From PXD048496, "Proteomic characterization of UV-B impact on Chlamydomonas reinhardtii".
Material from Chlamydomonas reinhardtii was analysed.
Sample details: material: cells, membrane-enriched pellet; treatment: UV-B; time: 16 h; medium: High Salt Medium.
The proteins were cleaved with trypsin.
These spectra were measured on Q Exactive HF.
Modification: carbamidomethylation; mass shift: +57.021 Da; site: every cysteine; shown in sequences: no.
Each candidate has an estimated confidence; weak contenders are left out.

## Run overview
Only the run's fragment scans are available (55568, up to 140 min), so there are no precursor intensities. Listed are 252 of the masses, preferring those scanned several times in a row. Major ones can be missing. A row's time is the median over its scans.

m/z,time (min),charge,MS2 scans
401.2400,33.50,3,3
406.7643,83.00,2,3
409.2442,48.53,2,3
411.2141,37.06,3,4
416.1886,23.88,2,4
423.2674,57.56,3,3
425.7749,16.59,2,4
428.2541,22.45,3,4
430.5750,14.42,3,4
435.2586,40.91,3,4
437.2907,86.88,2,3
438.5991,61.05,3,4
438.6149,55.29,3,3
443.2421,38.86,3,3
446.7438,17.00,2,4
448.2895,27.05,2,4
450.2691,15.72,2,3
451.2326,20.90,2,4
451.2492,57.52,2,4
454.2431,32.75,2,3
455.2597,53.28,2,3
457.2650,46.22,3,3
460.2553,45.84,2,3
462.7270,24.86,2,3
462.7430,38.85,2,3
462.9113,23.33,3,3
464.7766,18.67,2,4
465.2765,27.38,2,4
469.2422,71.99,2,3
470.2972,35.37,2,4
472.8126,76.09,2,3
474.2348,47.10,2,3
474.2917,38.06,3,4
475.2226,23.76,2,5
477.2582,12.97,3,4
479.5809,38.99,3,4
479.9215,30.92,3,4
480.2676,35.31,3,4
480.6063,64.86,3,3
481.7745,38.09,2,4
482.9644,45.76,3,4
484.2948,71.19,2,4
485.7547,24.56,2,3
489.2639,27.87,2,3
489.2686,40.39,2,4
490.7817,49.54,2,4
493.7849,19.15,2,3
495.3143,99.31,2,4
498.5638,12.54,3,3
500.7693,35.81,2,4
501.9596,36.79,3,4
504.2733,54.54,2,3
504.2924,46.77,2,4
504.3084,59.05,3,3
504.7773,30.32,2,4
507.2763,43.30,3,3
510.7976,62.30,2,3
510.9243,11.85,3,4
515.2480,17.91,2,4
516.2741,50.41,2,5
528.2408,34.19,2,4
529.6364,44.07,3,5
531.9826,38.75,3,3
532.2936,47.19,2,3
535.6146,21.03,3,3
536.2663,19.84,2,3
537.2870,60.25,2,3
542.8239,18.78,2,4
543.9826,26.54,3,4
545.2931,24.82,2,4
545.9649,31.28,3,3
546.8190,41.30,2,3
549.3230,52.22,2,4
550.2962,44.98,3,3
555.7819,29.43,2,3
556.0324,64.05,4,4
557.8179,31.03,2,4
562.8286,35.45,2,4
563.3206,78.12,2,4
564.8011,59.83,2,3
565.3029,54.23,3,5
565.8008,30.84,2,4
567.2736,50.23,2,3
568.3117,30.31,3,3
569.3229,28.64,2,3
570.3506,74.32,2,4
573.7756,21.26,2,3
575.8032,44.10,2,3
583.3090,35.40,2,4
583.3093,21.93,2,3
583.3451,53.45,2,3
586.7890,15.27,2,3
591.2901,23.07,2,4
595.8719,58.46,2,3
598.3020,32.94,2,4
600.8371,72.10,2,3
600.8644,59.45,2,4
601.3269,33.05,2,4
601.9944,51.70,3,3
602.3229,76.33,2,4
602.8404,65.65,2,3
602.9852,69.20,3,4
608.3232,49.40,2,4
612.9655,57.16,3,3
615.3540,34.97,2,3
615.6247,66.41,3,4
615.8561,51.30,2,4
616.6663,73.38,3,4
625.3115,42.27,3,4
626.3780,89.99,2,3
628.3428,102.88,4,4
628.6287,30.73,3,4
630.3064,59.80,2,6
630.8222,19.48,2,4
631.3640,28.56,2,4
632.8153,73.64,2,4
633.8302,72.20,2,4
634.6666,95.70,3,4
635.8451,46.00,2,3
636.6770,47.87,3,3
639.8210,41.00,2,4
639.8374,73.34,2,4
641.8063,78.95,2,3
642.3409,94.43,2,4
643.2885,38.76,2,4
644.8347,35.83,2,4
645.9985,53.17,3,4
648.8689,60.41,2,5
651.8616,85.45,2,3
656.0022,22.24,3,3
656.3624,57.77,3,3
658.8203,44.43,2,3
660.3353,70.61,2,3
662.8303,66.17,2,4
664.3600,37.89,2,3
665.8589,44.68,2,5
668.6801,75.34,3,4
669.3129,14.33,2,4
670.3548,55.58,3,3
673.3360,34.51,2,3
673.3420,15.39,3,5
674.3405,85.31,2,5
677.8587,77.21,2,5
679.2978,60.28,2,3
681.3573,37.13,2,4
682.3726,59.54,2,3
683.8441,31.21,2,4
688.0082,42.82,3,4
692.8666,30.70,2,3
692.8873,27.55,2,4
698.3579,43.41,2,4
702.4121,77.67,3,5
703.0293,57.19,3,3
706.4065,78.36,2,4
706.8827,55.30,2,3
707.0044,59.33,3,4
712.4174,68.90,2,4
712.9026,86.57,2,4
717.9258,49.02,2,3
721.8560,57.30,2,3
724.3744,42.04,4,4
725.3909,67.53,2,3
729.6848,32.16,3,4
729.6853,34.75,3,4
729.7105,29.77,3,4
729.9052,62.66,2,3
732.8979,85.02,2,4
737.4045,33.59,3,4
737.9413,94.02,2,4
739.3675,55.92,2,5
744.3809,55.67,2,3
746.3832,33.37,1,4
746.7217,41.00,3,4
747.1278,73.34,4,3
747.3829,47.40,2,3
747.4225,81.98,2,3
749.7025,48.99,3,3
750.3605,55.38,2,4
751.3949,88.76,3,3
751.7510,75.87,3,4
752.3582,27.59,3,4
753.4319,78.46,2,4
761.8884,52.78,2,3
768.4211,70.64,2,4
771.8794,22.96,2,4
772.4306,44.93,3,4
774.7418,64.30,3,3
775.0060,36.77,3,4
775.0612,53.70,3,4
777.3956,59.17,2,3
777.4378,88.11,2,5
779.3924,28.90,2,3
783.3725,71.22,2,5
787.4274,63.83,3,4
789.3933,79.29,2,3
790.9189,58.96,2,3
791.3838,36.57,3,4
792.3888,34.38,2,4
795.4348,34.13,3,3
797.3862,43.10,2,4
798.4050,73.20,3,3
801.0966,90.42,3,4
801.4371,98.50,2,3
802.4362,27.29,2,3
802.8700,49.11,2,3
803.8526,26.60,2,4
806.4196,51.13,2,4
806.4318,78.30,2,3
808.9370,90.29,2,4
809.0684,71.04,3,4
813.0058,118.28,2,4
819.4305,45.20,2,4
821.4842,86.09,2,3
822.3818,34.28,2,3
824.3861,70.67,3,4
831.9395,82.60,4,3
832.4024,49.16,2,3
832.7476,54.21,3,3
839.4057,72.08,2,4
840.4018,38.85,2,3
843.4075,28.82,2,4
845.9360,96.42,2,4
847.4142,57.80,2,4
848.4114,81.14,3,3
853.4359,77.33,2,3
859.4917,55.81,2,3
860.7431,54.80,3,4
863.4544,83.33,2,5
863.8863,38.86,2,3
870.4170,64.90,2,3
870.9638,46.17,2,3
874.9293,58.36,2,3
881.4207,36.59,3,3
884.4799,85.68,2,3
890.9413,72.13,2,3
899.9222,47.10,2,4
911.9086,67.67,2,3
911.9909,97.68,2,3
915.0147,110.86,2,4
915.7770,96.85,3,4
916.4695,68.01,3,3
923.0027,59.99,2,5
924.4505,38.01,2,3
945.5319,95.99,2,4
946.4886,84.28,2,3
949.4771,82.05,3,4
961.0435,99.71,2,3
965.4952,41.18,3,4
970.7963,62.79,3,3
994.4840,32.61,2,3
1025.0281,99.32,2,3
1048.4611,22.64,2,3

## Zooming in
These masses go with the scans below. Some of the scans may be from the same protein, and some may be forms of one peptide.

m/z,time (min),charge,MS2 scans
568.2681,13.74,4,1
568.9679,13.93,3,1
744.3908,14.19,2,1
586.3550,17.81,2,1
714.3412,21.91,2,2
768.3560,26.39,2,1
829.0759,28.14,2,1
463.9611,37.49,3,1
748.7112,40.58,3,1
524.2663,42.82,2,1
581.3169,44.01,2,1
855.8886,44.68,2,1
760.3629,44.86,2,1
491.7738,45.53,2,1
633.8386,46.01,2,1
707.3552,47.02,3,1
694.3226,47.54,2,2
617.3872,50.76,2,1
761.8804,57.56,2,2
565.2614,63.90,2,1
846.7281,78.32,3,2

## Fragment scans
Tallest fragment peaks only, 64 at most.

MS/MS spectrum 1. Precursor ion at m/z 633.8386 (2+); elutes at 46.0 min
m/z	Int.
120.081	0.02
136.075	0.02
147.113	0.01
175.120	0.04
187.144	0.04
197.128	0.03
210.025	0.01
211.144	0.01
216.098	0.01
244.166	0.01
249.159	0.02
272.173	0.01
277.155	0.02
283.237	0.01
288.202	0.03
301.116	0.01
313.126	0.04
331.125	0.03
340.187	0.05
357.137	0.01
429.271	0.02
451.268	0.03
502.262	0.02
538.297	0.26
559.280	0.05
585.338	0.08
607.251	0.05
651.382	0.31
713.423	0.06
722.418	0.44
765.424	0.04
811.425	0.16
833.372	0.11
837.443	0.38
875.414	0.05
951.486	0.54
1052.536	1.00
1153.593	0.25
Proposed peptide: LTTNDALSYLR
How sure: 99%
Runners-up: none found
Source protein: Histone deacetylase interacting domain-containing protein (CHLRE_03g180800v5, A0A2K3DXQ9)
Annotated peaks: 136.075 immonium Y | 175.120 y1 | 187.144 a2 | 197.128 b2-18 | 216.098 int TN | 249.159 int YL-28 | 277.155 int YL | 288.202 y2 | 301.116 int NDA | 331.125 int TND | 451.268 y3 | 538.297 y4 | 651.382 y5 | 722.418 y6 | 837.443 y7 | 951.486 y8 | 1052.536 y9 | 1153.593 y10

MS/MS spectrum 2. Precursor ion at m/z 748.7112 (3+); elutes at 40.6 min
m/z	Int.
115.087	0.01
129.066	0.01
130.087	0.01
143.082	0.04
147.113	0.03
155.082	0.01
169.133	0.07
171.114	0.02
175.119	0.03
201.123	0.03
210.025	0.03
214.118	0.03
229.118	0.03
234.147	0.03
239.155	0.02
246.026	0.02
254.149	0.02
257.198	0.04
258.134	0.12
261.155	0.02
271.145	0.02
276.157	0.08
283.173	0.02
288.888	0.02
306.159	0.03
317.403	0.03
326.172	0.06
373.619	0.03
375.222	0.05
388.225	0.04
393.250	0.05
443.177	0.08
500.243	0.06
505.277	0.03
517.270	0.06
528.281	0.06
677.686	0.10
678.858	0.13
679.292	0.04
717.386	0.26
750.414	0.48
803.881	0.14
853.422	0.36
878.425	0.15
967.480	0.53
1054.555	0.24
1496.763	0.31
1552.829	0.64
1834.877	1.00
Proposed peptide: AAAPVEVDDEAFARNEALVEK
How sure: 90%
Runners-up: none found
Source protein: Transcriptional regulatory protein (CHLRE_02g097550v5, A0A2K3E242)
Annotated peaks: 115.087 a2 | 130.087 y1-17 | 143.082 b2 | 147.113 y1 | 214.118 b3 | 276.157 y2 | 326.172 int PVE | 375.222 y3 | 803.881 y14^2 | 853.422 y15^2 | 967.480 y17^2 | 1834.877 y16

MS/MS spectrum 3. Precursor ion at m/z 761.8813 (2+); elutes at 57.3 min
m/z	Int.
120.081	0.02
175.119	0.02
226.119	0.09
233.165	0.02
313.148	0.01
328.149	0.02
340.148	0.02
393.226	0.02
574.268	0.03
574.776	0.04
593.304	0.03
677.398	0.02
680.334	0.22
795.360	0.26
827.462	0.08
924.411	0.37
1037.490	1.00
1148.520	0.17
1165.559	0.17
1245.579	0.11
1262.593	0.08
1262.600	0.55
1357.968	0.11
Proposed peptide: LFPQLEDSAEFAR
How sure: 99%
Runners-up: none found
Source protein: Divinyl chlorophyllide a 8-vinyl-reductase, chloroplastic (CHLRE_01g042800v5, A8HMQ3)
Annotated peaks: 120.081 immonium F | 175.119 y1 | 226.119 int PQ | 233.165 a2 | 393.226 y3 | 574.268 y10-18^2 | 574.776 y10-17^2 | 593.304 y5 | 680.334 y6 | 795.360 y7 | 924.411 y8 | 1037.490 y9 | 1148.520 y10-17 | 1165.559 y10 | 1245.579 y11-17 | 1262.600 y11

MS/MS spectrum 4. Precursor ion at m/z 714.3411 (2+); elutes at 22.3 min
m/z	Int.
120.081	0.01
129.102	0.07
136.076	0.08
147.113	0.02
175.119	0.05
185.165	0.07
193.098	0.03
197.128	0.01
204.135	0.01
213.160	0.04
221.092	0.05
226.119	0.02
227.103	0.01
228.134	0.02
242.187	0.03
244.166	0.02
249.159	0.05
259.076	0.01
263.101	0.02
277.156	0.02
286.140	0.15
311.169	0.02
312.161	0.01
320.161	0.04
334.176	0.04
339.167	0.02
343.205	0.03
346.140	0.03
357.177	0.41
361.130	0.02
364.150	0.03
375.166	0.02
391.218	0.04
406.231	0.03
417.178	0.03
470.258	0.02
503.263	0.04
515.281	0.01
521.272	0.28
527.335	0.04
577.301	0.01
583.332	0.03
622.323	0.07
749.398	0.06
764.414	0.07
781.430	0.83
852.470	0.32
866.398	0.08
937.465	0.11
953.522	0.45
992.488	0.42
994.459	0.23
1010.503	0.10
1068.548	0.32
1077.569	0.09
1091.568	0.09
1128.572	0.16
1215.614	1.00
Proposed peptide: GVYLEDETPGYGK
How sure: 90%
Runners-up: none found
Source protein: Divinyl chlorophyllide a 8-vinyl-reductase, chloroplastic (CHLRE_01g042800v5, A8HMQ3)
Annotated peaks: 129.102 a2 | 136.076 immonium Y | 147.113 y1 | 204.135 y2 | 320.161 b3 | 521.272 y5 | 622.323 y6 | 866.398 y8
Probably mixed in: IVFDTAPTGHTLR (2+, m/z 714.39): 175.119 y1 | 213.160 b2 | 583.332 y5 | 781.430 y7 | 852.470 y8 | 953.522 y9 | 1068.548 y10 | 1215.614 y11

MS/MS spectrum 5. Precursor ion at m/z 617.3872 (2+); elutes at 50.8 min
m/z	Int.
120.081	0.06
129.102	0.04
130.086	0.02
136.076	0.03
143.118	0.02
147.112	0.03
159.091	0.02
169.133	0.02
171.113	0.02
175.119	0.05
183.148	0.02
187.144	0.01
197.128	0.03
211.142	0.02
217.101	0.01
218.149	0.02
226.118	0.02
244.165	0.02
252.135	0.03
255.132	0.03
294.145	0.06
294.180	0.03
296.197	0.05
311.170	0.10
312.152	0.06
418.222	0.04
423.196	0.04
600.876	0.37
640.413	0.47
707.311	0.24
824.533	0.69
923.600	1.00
Proposed peptide: NPVVAIPVVVAR
How sure: 90%
Runners-up: none found
Source protein: Histone deacetylase interacting domain-containing protein (CHLRE_03g180800v5, A0A2K3DXQ9)
Annotated peaks: 143.118 int VA-28 | 169.133 int PV-28 | 171.113 int VA | 175.119 y1 | 183.148 int IP-28 | 197.128 int PV | 211.142 int IP | 294.145 b3-17 | 296.197 int PVV | 311.170 b3 | 640.413 y6 | 824.533 y8 | 923.600 y9

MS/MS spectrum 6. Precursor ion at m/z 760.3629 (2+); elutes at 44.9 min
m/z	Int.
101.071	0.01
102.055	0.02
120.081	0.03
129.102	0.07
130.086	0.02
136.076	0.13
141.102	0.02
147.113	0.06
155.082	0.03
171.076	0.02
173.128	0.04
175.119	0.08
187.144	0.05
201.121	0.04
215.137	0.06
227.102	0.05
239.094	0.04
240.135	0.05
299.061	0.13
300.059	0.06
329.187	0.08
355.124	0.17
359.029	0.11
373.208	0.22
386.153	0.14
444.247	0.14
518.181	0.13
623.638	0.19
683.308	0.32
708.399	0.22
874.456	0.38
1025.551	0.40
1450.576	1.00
Proposed peptide: (pyro)-QADGYQMSLVAPEK
How sure: 90%
Runners-up: none found
Source protein: Dynamin-related GTPase (CHLRE_02g079550v5, A0A2K3E0G2)
Annotated peaks: 101.071 immonium Q | 102.055 immonium E | 129.102 y1-18 | 130.086 y1-17 | 136.076 immonium Y | 147.113 y1 | 155.082 a2 | 355.124 b4 | 373.208 y3 | 444.247 y4 | 518.181 b5 | 874.456 y8

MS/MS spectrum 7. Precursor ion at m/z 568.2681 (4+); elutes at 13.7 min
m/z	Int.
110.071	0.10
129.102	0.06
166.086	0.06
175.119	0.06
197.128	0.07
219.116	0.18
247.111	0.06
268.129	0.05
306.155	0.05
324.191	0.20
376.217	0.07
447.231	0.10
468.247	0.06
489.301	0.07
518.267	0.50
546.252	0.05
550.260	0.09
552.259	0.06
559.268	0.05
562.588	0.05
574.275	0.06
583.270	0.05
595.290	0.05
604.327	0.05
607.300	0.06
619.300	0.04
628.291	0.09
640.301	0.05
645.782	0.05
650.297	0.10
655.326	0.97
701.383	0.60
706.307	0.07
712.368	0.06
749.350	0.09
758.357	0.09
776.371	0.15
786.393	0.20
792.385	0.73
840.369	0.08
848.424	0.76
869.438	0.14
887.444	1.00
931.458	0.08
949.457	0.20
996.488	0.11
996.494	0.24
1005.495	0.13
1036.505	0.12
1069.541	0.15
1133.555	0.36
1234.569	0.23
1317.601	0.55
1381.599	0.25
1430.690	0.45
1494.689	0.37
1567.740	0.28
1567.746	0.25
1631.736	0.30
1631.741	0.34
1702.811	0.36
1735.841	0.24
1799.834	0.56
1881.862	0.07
Proposed peptide: (pyro)-QIVM(ox)PAHLM(ox)NDNVHHANTGR
How sure: 99%
Runners-up: none found
Source protein: Uncharacterized protein (CHLRE_17g701700v5, A8IQB8)
Annotated peaks: 110.071 immonium H | 175.119 y1 | 197.128 a2 | 219.116 y6^3 | 247.111 int VM(ox) | 306.155 int PAH | 324.191 b3 | 447.231 y4 | 518.267 y5 | 655.326 y6 | 758.357 b7-18 | 776.371 b7 | 792.385 y7 | 1005.495 y9 | 1036.505 b9 | 1234.569 y11 | 1317.601 y12-64 | 1381.599 y12 | 1430.690 y13-64 | 1494.689 y13 | 1567.746 y14-64 | 1631.741 y14 | 1735.841 y16-64 | 1799.834 y16

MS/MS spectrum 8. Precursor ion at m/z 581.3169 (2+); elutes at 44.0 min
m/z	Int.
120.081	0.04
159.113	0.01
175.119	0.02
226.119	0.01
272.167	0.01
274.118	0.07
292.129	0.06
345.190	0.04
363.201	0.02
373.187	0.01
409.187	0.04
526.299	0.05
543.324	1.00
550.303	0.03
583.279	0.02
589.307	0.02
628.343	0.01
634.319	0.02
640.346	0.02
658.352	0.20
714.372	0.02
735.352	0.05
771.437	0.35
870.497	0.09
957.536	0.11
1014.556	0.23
Proposed peptide: FGSVLDPASLR
How sure: 99%
Runners-up: none found
Source protein: Divinyl chlorophyllide a 8-vinyl-reductase, chloroplastic (CHLRE_01g042800v5, A8HMQ3)
Annotated peaks: 120.081 immonium F | 175.119 y1 | 272.167 y5^2 | 274.118 b3-18 | 292.129 b3 | 373.187 b4-18 | 526.299 y5-17 | 543.324 y5 | 640.346 y6-18 | 658.352 y6 | 771.437 y7 | 870.497 y8 | 957.536 y9 | 1014.556 y10

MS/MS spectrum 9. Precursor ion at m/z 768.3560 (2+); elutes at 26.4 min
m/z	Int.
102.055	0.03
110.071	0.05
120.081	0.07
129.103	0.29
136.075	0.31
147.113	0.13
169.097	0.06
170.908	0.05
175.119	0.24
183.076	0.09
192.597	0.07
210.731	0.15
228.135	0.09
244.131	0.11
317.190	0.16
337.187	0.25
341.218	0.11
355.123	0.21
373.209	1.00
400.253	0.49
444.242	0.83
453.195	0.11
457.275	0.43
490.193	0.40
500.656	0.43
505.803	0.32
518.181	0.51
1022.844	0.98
Compared with scan 6, this peptide measures about 15.99 Da heavier. Shared peaks include scan 6's b4, b5, y1, y3 and y4.
Proposed peptide: (pyro)-QADGYQM(ox)SLVAPEK
How sure: 90%
Runners-up: none found
Source protein: Dynamin-related GTPase (CHLRE_02g079550v5, A0A2K3E0G2)
Annotated peaks: 102.055 immonium E | 129.103 y1-18 | 136.075 immonium Y | 147.113 y1 | 183.076 b2 | 355.123 b4 | 373.209 y3 | 444.242 y4 | 490.193 a5 | 518.181 b5

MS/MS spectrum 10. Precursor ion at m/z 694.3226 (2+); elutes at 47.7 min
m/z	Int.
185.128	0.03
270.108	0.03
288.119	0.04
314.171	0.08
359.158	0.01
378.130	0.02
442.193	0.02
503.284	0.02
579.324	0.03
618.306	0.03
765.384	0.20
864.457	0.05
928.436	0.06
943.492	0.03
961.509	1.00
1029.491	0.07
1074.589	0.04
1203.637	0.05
Proposed peptide: (fo)-TTGATYFDDLQK
How sure: 85%
Runners-up: none found
Source protein: Photosystem I reaction center subunit V, chloroplastic (PSAG, P14224)
Annotated peaks: 270.108 b3-18 | 288.119 b3 | 359.158 b4 | 378.130 int FDD | 442.193 b5-18 | 503.284 y4 | 618.306 y5 | 765.384 y6 | 928.436 y7 | 1029.491 y8

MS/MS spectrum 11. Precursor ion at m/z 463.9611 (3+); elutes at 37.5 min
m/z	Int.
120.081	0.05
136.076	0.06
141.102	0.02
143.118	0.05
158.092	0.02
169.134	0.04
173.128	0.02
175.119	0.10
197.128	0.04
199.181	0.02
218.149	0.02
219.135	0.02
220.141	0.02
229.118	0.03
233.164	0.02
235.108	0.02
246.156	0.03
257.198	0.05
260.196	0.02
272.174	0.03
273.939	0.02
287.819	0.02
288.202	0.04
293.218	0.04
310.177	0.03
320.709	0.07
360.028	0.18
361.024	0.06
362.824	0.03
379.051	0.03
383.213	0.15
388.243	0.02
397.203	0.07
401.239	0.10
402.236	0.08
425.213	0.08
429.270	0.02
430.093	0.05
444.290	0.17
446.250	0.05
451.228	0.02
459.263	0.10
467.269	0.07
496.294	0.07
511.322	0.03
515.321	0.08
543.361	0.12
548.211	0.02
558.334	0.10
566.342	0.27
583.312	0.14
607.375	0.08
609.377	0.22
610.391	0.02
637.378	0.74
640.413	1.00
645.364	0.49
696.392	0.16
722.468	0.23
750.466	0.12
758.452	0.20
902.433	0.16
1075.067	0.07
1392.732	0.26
Relative to scan 5, the neutral mass is about 156.10 Da heavier. The peaks in common include scan 5's y1 and y6. Shifted by that mass: that scan's b3 to 467.269 (b4 here).
Proposed peptide: RNPVVAIPVVVAR
How sure: 99%
Runners-up: none found
Source protein: Histone deacetylase interacting domain-containing protein (CHLRE_03g180800v5, A0A2K3DXQ9)
Annotated peaks: 158.092 y1-17 | 169.134 int PV-28 | 175.119 y1 | 197.128 int PV | 246.156 y2 | 320.709 y6^2 | 444.290 y4 | 467.269 b4 | 543.361 y5 | 566.342 b5 | 637.378 b6 | 640.413 y6 | 722.468 a7 | 750.466 b7

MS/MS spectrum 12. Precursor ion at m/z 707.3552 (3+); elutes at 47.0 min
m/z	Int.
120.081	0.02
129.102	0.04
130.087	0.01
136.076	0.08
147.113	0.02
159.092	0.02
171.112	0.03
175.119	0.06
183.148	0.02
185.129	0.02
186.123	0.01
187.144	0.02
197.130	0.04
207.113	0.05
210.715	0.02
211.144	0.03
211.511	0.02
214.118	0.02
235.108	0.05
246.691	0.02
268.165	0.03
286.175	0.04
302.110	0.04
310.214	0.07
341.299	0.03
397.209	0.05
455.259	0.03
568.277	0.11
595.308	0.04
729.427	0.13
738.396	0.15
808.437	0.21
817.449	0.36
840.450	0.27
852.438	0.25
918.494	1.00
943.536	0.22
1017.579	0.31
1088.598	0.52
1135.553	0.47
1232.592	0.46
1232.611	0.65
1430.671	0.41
Proposed peptide: AYVSAPTPTPPADCQLYLR
How sure: 90%
Runners-up: none found
Source protein: Histone deacetylase interacting domain-containing protein (CHLRE_03g180800v5, A0A2K3DXQ9)
Annotated peaks: 136.076 immonium Y | 175.119 y1 | 207.113 a2 | 235.108 b2 | 397.209 int PTPT | 568.277 y9^2 | 852.438 y6 | 1135.553 y9 | 1232.611 y10

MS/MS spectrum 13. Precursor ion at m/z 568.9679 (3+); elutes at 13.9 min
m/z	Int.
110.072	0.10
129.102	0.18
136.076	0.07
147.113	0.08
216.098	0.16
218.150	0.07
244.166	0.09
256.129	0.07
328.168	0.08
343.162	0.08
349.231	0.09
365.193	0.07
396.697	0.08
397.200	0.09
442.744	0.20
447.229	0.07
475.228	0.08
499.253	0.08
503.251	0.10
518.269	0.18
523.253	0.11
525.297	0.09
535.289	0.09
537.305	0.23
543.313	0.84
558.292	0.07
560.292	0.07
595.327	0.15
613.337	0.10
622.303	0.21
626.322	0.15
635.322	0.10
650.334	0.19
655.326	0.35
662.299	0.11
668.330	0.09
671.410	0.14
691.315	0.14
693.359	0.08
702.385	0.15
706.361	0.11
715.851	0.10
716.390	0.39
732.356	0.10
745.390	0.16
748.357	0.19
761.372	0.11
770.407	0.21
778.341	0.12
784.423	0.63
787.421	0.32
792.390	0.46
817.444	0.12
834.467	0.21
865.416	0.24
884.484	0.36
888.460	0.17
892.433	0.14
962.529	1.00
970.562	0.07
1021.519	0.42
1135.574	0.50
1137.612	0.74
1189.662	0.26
Proposed peptide: TNATQNLGAYKPVEAK
How sure: 99%
Runners-up: none found
Source protein: C3H1-type domain-containing protein (CHLRE_01g014050v5, A0A2K3E5M6)
Annotated peaks: 129.102 y1-18 | 136.076 immonium Y | 147.113 y1 | 216.098 b2 | 218.150 y2 | 525.297 y5-18 | 535.289 y15^3 | 543.313 y5 | 595.327 y11^2 | 671.410 y6 | 817.444 y7-17 | 834.467 y7 | 962.529 y9 | 1189.662 y11

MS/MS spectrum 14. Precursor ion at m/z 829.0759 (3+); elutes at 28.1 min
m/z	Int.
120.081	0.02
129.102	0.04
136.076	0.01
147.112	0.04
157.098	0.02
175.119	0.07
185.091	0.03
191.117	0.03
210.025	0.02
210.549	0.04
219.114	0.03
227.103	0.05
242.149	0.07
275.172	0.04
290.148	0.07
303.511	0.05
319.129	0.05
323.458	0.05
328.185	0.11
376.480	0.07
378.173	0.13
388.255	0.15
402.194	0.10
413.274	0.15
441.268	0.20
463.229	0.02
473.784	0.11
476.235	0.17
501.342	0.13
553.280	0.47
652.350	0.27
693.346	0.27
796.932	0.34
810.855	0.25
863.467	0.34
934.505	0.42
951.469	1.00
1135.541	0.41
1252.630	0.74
Proposed peptide: AFAACKPVAAFTGGPSPSDVPSGHR picked at isotope +1
How sure: 90%
Runners-up: none found
Source protein: Histone deacetylase interacting domain-containing protein (CHLRE_03g180800v5, A0A2K3DXQ9)
Annotated peaks: 120.081 immonium F | 175.119 y1 | 191.117 a2 | 219.114 b2 | 242.149 int VAA | 290.148 b3 | 476.235 y9^2 | 553.280 y5 | 652.350 y6 | 951.469 y9 | 1135.541 y11

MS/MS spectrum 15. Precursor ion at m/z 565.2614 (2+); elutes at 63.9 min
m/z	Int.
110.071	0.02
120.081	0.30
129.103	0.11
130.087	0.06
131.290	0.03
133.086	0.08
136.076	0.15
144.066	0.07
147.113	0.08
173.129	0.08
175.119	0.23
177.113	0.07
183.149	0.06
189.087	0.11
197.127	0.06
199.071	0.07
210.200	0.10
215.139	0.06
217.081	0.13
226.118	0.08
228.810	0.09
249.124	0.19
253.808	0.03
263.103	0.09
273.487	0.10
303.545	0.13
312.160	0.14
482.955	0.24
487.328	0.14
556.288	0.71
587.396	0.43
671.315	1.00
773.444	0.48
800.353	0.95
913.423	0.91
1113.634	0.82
Proposed peptide: DTLEDFFSR
How sure: 99%
Runners-up: none found
Source protein: Divinyl chlorophyllide a 8-vinyl-reductase, chloroplastic (CHLRE_01g042800v5, A8HMQ3)
Annotated peaks: 120.081 immonium F | 175.119 y1 | 189.087 a2 | 197.127 int TL-18 | 199.071 b2-18 | 215.139 int TL | 217.081 b2 | 263.103 int DF | 312.160 b3-18 | 556.288 y4 | 671.315 y5 | 800.353 y6

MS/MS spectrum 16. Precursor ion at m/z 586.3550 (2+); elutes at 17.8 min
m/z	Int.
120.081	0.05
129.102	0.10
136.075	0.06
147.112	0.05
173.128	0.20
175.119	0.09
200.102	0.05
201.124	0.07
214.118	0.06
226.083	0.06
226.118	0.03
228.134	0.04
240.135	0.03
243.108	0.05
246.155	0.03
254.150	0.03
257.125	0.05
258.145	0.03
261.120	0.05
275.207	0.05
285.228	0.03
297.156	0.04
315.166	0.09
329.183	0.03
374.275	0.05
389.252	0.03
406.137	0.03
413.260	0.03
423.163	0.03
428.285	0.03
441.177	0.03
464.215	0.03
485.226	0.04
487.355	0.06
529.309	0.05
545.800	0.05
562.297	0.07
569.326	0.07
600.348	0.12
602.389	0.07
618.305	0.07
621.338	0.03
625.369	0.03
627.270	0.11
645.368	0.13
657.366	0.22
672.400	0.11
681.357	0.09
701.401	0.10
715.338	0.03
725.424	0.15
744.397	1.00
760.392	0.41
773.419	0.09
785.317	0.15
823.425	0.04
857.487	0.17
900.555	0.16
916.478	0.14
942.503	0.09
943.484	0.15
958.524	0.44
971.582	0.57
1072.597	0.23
Proposed peptide: SIAGQIDIVKK
How sure: 99%
Runners-up: none found
Source protein: Divinyl chlorophyllide a 8-vinyl-reductase, chloroplastic (CHLRE_01g042800v5, A8HMQ3)
Annotated peaks: 129.102 y1-18 | 147.112 y1 | 173.128 a2 | 201.124 b2 | 254.150 b3-18 | 257.125 int AGQ | 275.207 y2 | 329.183 b4 | 374.275 y3 | 413.260 y7-18^2 | 487.355 y4 | 602.389 y5 | 900.555 y8 | 971.582 y9
Probably mixed in: VNTISAGPLGSR (2+, m/z 586.32): 175.119 y1 | 214.118 b2 | 315.166 b3 | 529.309 y5 | 657.366 y7 | 744.397 y8 | 857.487 y9 | 958.524 y10

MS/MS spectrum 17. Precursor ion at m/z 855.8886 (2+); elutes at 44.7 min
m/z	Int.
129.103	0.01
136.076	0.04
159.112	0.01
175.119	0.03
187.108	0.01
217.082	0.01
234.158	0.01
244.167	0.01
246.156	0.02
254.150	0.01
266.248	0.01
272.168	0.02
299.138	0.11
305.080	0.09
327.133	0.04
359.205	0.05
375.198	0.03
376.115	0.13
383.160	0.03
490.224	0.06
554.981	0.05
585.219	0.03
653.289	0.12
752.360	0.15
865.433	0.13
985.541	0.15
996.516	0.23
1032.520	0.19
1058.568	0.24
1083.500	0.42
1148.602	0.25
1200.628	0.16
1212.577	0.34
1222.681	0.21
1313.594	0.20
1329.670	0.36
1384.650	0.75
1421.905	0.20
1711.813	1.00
Proposed peptide: YYATESMLVYDEAR
How sure: 99%
Runners-up: none found
Source protein: Divinyl chlorophyllide a 8-vinyl-reductase, chloroplastic (CHLRE_01g042800v5, A8HMQ3)
Annotated peaks: 136.076 immonium Y | 175.119 y1 | 217.082 int ES | 246.156 y2 | 299.138 a2 | 327.133 b2 | 375.198 y3 | 490.224 y4 | 653.289 y5 | 752.360 y6 | 865.433 y7 | 1083.500 y9 | 1212.577 y10 | 1313.594 y11 | 1384.650 y12

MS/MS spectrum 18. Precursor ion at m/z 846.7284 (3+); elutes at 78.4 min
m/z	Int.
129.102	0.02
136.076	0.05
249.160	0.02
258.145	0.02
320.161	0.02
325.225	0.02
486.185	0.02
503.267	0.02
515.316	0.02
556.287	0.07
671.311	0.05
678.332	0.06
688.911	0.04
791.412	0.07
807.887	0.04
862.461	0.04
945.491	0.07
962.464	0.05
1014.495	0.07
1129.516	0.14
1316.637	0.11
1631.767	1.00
Proposed peptide: GVYLEDETPGYGKDTLEDFFSR
How sure: 90%
Runners-up: none found
Source protein: Divinyl chlorophyllide a 8-vinyl-reductase, chloroplastic (CHLRE_01g042800v5, A8HMQ3)
Annotated peaks: 129.102 a2 | 136.076 immonium Y | 320.161 b3 | 556.287 y4 | 671.311 y5 | 1014.495 y8 | 1129.516 y9 | 1631.767 y14

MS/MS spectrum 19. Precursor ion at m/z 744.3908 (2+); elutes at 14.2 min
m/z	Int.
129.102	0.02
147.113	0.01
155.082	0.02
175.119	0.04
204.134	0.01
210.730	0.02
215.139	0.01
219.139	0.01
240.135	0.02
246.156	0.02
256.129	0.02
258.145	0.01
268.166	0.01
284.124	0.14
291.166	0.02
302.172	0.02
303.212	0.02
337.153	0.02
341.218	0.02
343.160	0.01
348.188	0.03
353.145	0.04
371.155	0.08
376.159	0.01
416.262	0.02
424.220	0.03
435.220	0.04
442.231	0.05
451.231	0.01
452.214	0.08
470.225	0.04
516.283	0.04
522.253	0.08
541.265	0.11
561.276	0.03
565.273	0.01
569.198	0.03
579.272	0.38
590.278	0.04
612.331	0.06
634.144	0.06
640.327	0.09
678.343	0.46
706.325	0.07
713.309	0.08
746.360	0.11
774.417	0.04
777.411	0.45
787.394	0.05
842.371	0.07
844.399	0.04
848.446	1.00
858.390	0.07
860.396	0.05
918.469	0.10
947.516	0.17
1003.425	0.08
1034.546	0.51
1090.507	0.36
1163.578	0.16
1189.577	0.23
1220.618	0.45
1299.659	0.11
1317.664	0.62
Proposed peptide: VAPGESVAVVGSSGSGK
How sure: 99%
Runners-up: none found
Source protein: Uncharacterized protein (CHLRE_13g604150v5, A0A2K3D1B2)
Annotated peaks: 129.102 y1-18 | 147.113 y1 | 155.082 int PG | 204.134 y2 | 240.135 int SVA-18 | 258.145 int SVA | 268.166 b3 | 284.124 int PGE | 291.166 y3 | 348.188 y4 | 371.155 int PGES | 435.220 y5 | 470.225 int PGESV | 522.253 y6 | 541.265 b6 | 579.272 y7 | 612.331 a7 | 640.327 b7 | 678.343 y8 | 777.411 y9 | 848.446 y10 | 947.516 y11 | 1034.546 y12 | 1163.578 y13 | 1220.618 y14 | 1299.659 y15-18 | 1317.664 y15

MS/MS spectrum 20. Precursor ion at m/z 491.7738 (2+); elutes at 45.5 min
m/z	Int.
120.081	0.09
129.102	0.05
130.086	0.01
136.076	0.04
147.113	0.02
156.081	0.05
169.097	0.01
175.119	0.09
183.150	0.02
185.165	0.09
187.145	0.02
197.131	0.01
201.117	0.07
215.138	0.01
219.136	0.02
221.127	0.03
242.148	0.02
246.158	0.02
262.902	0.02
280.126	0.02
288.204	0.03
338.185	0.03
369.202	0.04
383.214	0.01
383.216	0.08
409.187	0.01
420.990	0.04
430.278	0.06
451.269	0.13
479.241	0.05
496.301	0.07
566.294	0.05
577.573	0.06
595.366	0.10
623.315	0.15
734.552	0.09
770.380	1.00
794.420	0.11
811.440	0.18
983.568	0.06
Proposed peptide: LVFGDIYR
How sure: 99%
Runners-up: none found
Source protein: Histone deacetylase interacting domain-containing protein (CHLRE_03g180800v5, A0A2K3DXQ9)
Annotated peaks: 120.081 immonium F | 136.076 immonium Y | 175.119 y1 | 185.165 a2 | 338.185 y2 | 451.269 y3 | 566.294 y4 | 623.315 y5 | 770.380 y6

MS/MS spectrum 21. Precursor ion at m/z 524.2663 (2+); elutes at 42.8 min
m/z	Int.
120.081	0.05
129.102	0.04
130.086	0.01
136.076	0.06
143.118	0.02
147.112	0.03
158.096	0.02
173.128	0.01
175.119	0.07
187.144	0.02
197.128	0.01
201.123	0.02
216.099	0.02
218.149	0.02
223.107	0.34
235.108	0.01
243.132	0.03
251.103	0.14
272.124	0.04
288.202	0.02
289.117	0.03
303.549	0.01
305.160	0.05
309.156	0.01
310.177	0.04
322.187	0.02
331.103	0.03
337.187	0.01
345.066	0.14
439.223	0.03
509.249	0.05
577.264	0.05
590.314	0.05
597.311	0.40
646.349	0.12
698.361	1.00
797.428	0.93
Proposed peptide: SYVTAGFFR
How sure: 99%
Runners-up: none found
Source protein: Dynamin-related GTPase (CHLRE_02g079550v5, A0A2K3E0G2)
Annotated peaks: 120.081 immonium F | 136.076 immonium Y | 173.128 int VT-28 | 175.119 y1 | 201.123 int VT | 223.107 a2 | 251.103 b2 | 305.160 y2-17 | 322.187 y2 | 509.249 y4-17 | 597.311 y5 | 698.361 y6 | 797.428 y7

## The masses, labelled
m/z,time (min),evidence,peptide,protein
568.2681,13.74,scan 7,(pyro)-QIVM(ox)PAHLM(ox)NDNVHHANTGR,Uncharacterized protein (A8IQB8)
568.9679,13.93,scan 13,TNATQNLGAYKPVEAK,C3H1-type domain-containing protein (A0A2K3E5M6)
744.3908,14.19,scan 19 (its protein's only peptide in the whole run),VAPGESVAVVGSSGSGK,Uncharacterized protein (A0A2K3D1B2) (rests on one peptide)
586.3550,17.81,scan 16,SIAGQIDIVKK,"Divinyl chlorophyllide a 8-vinyl-reductase, chloroplastic (A8HMQ3)"
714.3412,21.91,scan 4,GVYLEDETPGYGK,"Divinyl chlorophyllide a 8-vinyl-reductase, chloroplastic (A8HMQ3)"
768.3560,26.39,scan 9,(pyro)-QADGYQM(ox)SLVAPEK,Dynamin-related GTPase (A0A2K3E0G2)
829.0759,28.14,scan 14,AFAACKPVAAFTGGPSPSDVPSGHR picked at isotope +1,Histone deacetylase interacting domain-containing protein (A0A2K3DXQ9)
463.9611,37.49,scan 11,RNPVVAIPVVVAR,Histone deacetylase interacting domain-containing protein (A0A2K3DXQ9)
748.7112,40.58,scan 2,AAAPVEVDDEAFARNEALVEK,Transcriptional regulatory protein (A0A2K3E242)
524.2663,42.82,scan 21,SYVTAGFFR,Dynamin-related GTPase (A0A2K3E0G2)
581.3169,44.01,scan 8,FGSVLDPASLR,"Divinyl chlorophyllide a 8-vinyl-reductase, chloroplastic (A8HMQ3)"
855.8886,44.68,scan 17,YYATESMLVYDEAR,"Divinyl chlorophyllide a 8-vinyl-reductase, chloroplastic (A8HMQ3)"
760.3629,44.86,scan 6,(pyro)-QADGYQMSLVAPEK,Dynamin-related GTPase (A0A2K3E0G2)
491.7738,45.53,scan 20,LVFGDIYR,Histone deacetylase interacting domain-containing protein (A0A2K3DXQ9)
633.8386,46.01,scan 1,LTTNDALSYLR,Histone deacetylase interacting domain-containing protein (A0A2K3DXQ9)
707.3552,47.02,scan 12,AYVSAPTPTPPADCQLYLR,Histone deacetylase interacting domain-containing protein (A0A2K3DXQ9)
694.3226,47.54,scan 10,(fo)-TTGATYFDDLQK,PSAG
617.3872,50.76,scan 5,NPVVAIPVVVAR,Histone deacetylase interacting domain-containing protein (A0A2K3DXQ9)
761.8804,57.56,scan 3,LFPQLEDSAEFAR,"Divinyl chlorophyllide a 8-vinyl-reductase, chloroplastic (A8HMQ3)"
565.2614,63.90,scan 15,DTLEDFFSR,"Divinyl chlorophyllide a 8-vinyl-reductase, chloroplastic (A8HMQ3)"
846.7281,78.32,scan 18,GVYLEDETPGYGKDTLEDFFSR,"Divinyl chlorophyllide a 8-vinyl-reductase, chloroplastic (A8HMQ3)"

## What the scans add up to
- Scans 1, 5, 11, 12, 14 and 20: 6 peptides of Histone deacetylase interacting domain-containing protein (CHLRE_03g180800v5, A0A2K3DXQ9). These scans cover residues 37-47, 518-530, 627-634, 839-863 and 1068-1086 of its 1186 residues.
- Scans 3, 4, 8, 15, 16, 17 and 18: 7 peptides of Divinyl chlorophyllide a 8-vinyl-reductase, chloroplastic (CHLRE_01g042800v5, A8HMQ3). These scans cover residues 141-151, 244-254, 344-356 and 360-395 of its 415 residues.
- Scans 6, 9 and 21: 2 peptides of Dynamin-related GTPase (CHLRE_02g079550v5, A0A2K3E0G2). These scans cover residues 105-118 and 208-216 of its 868 residues.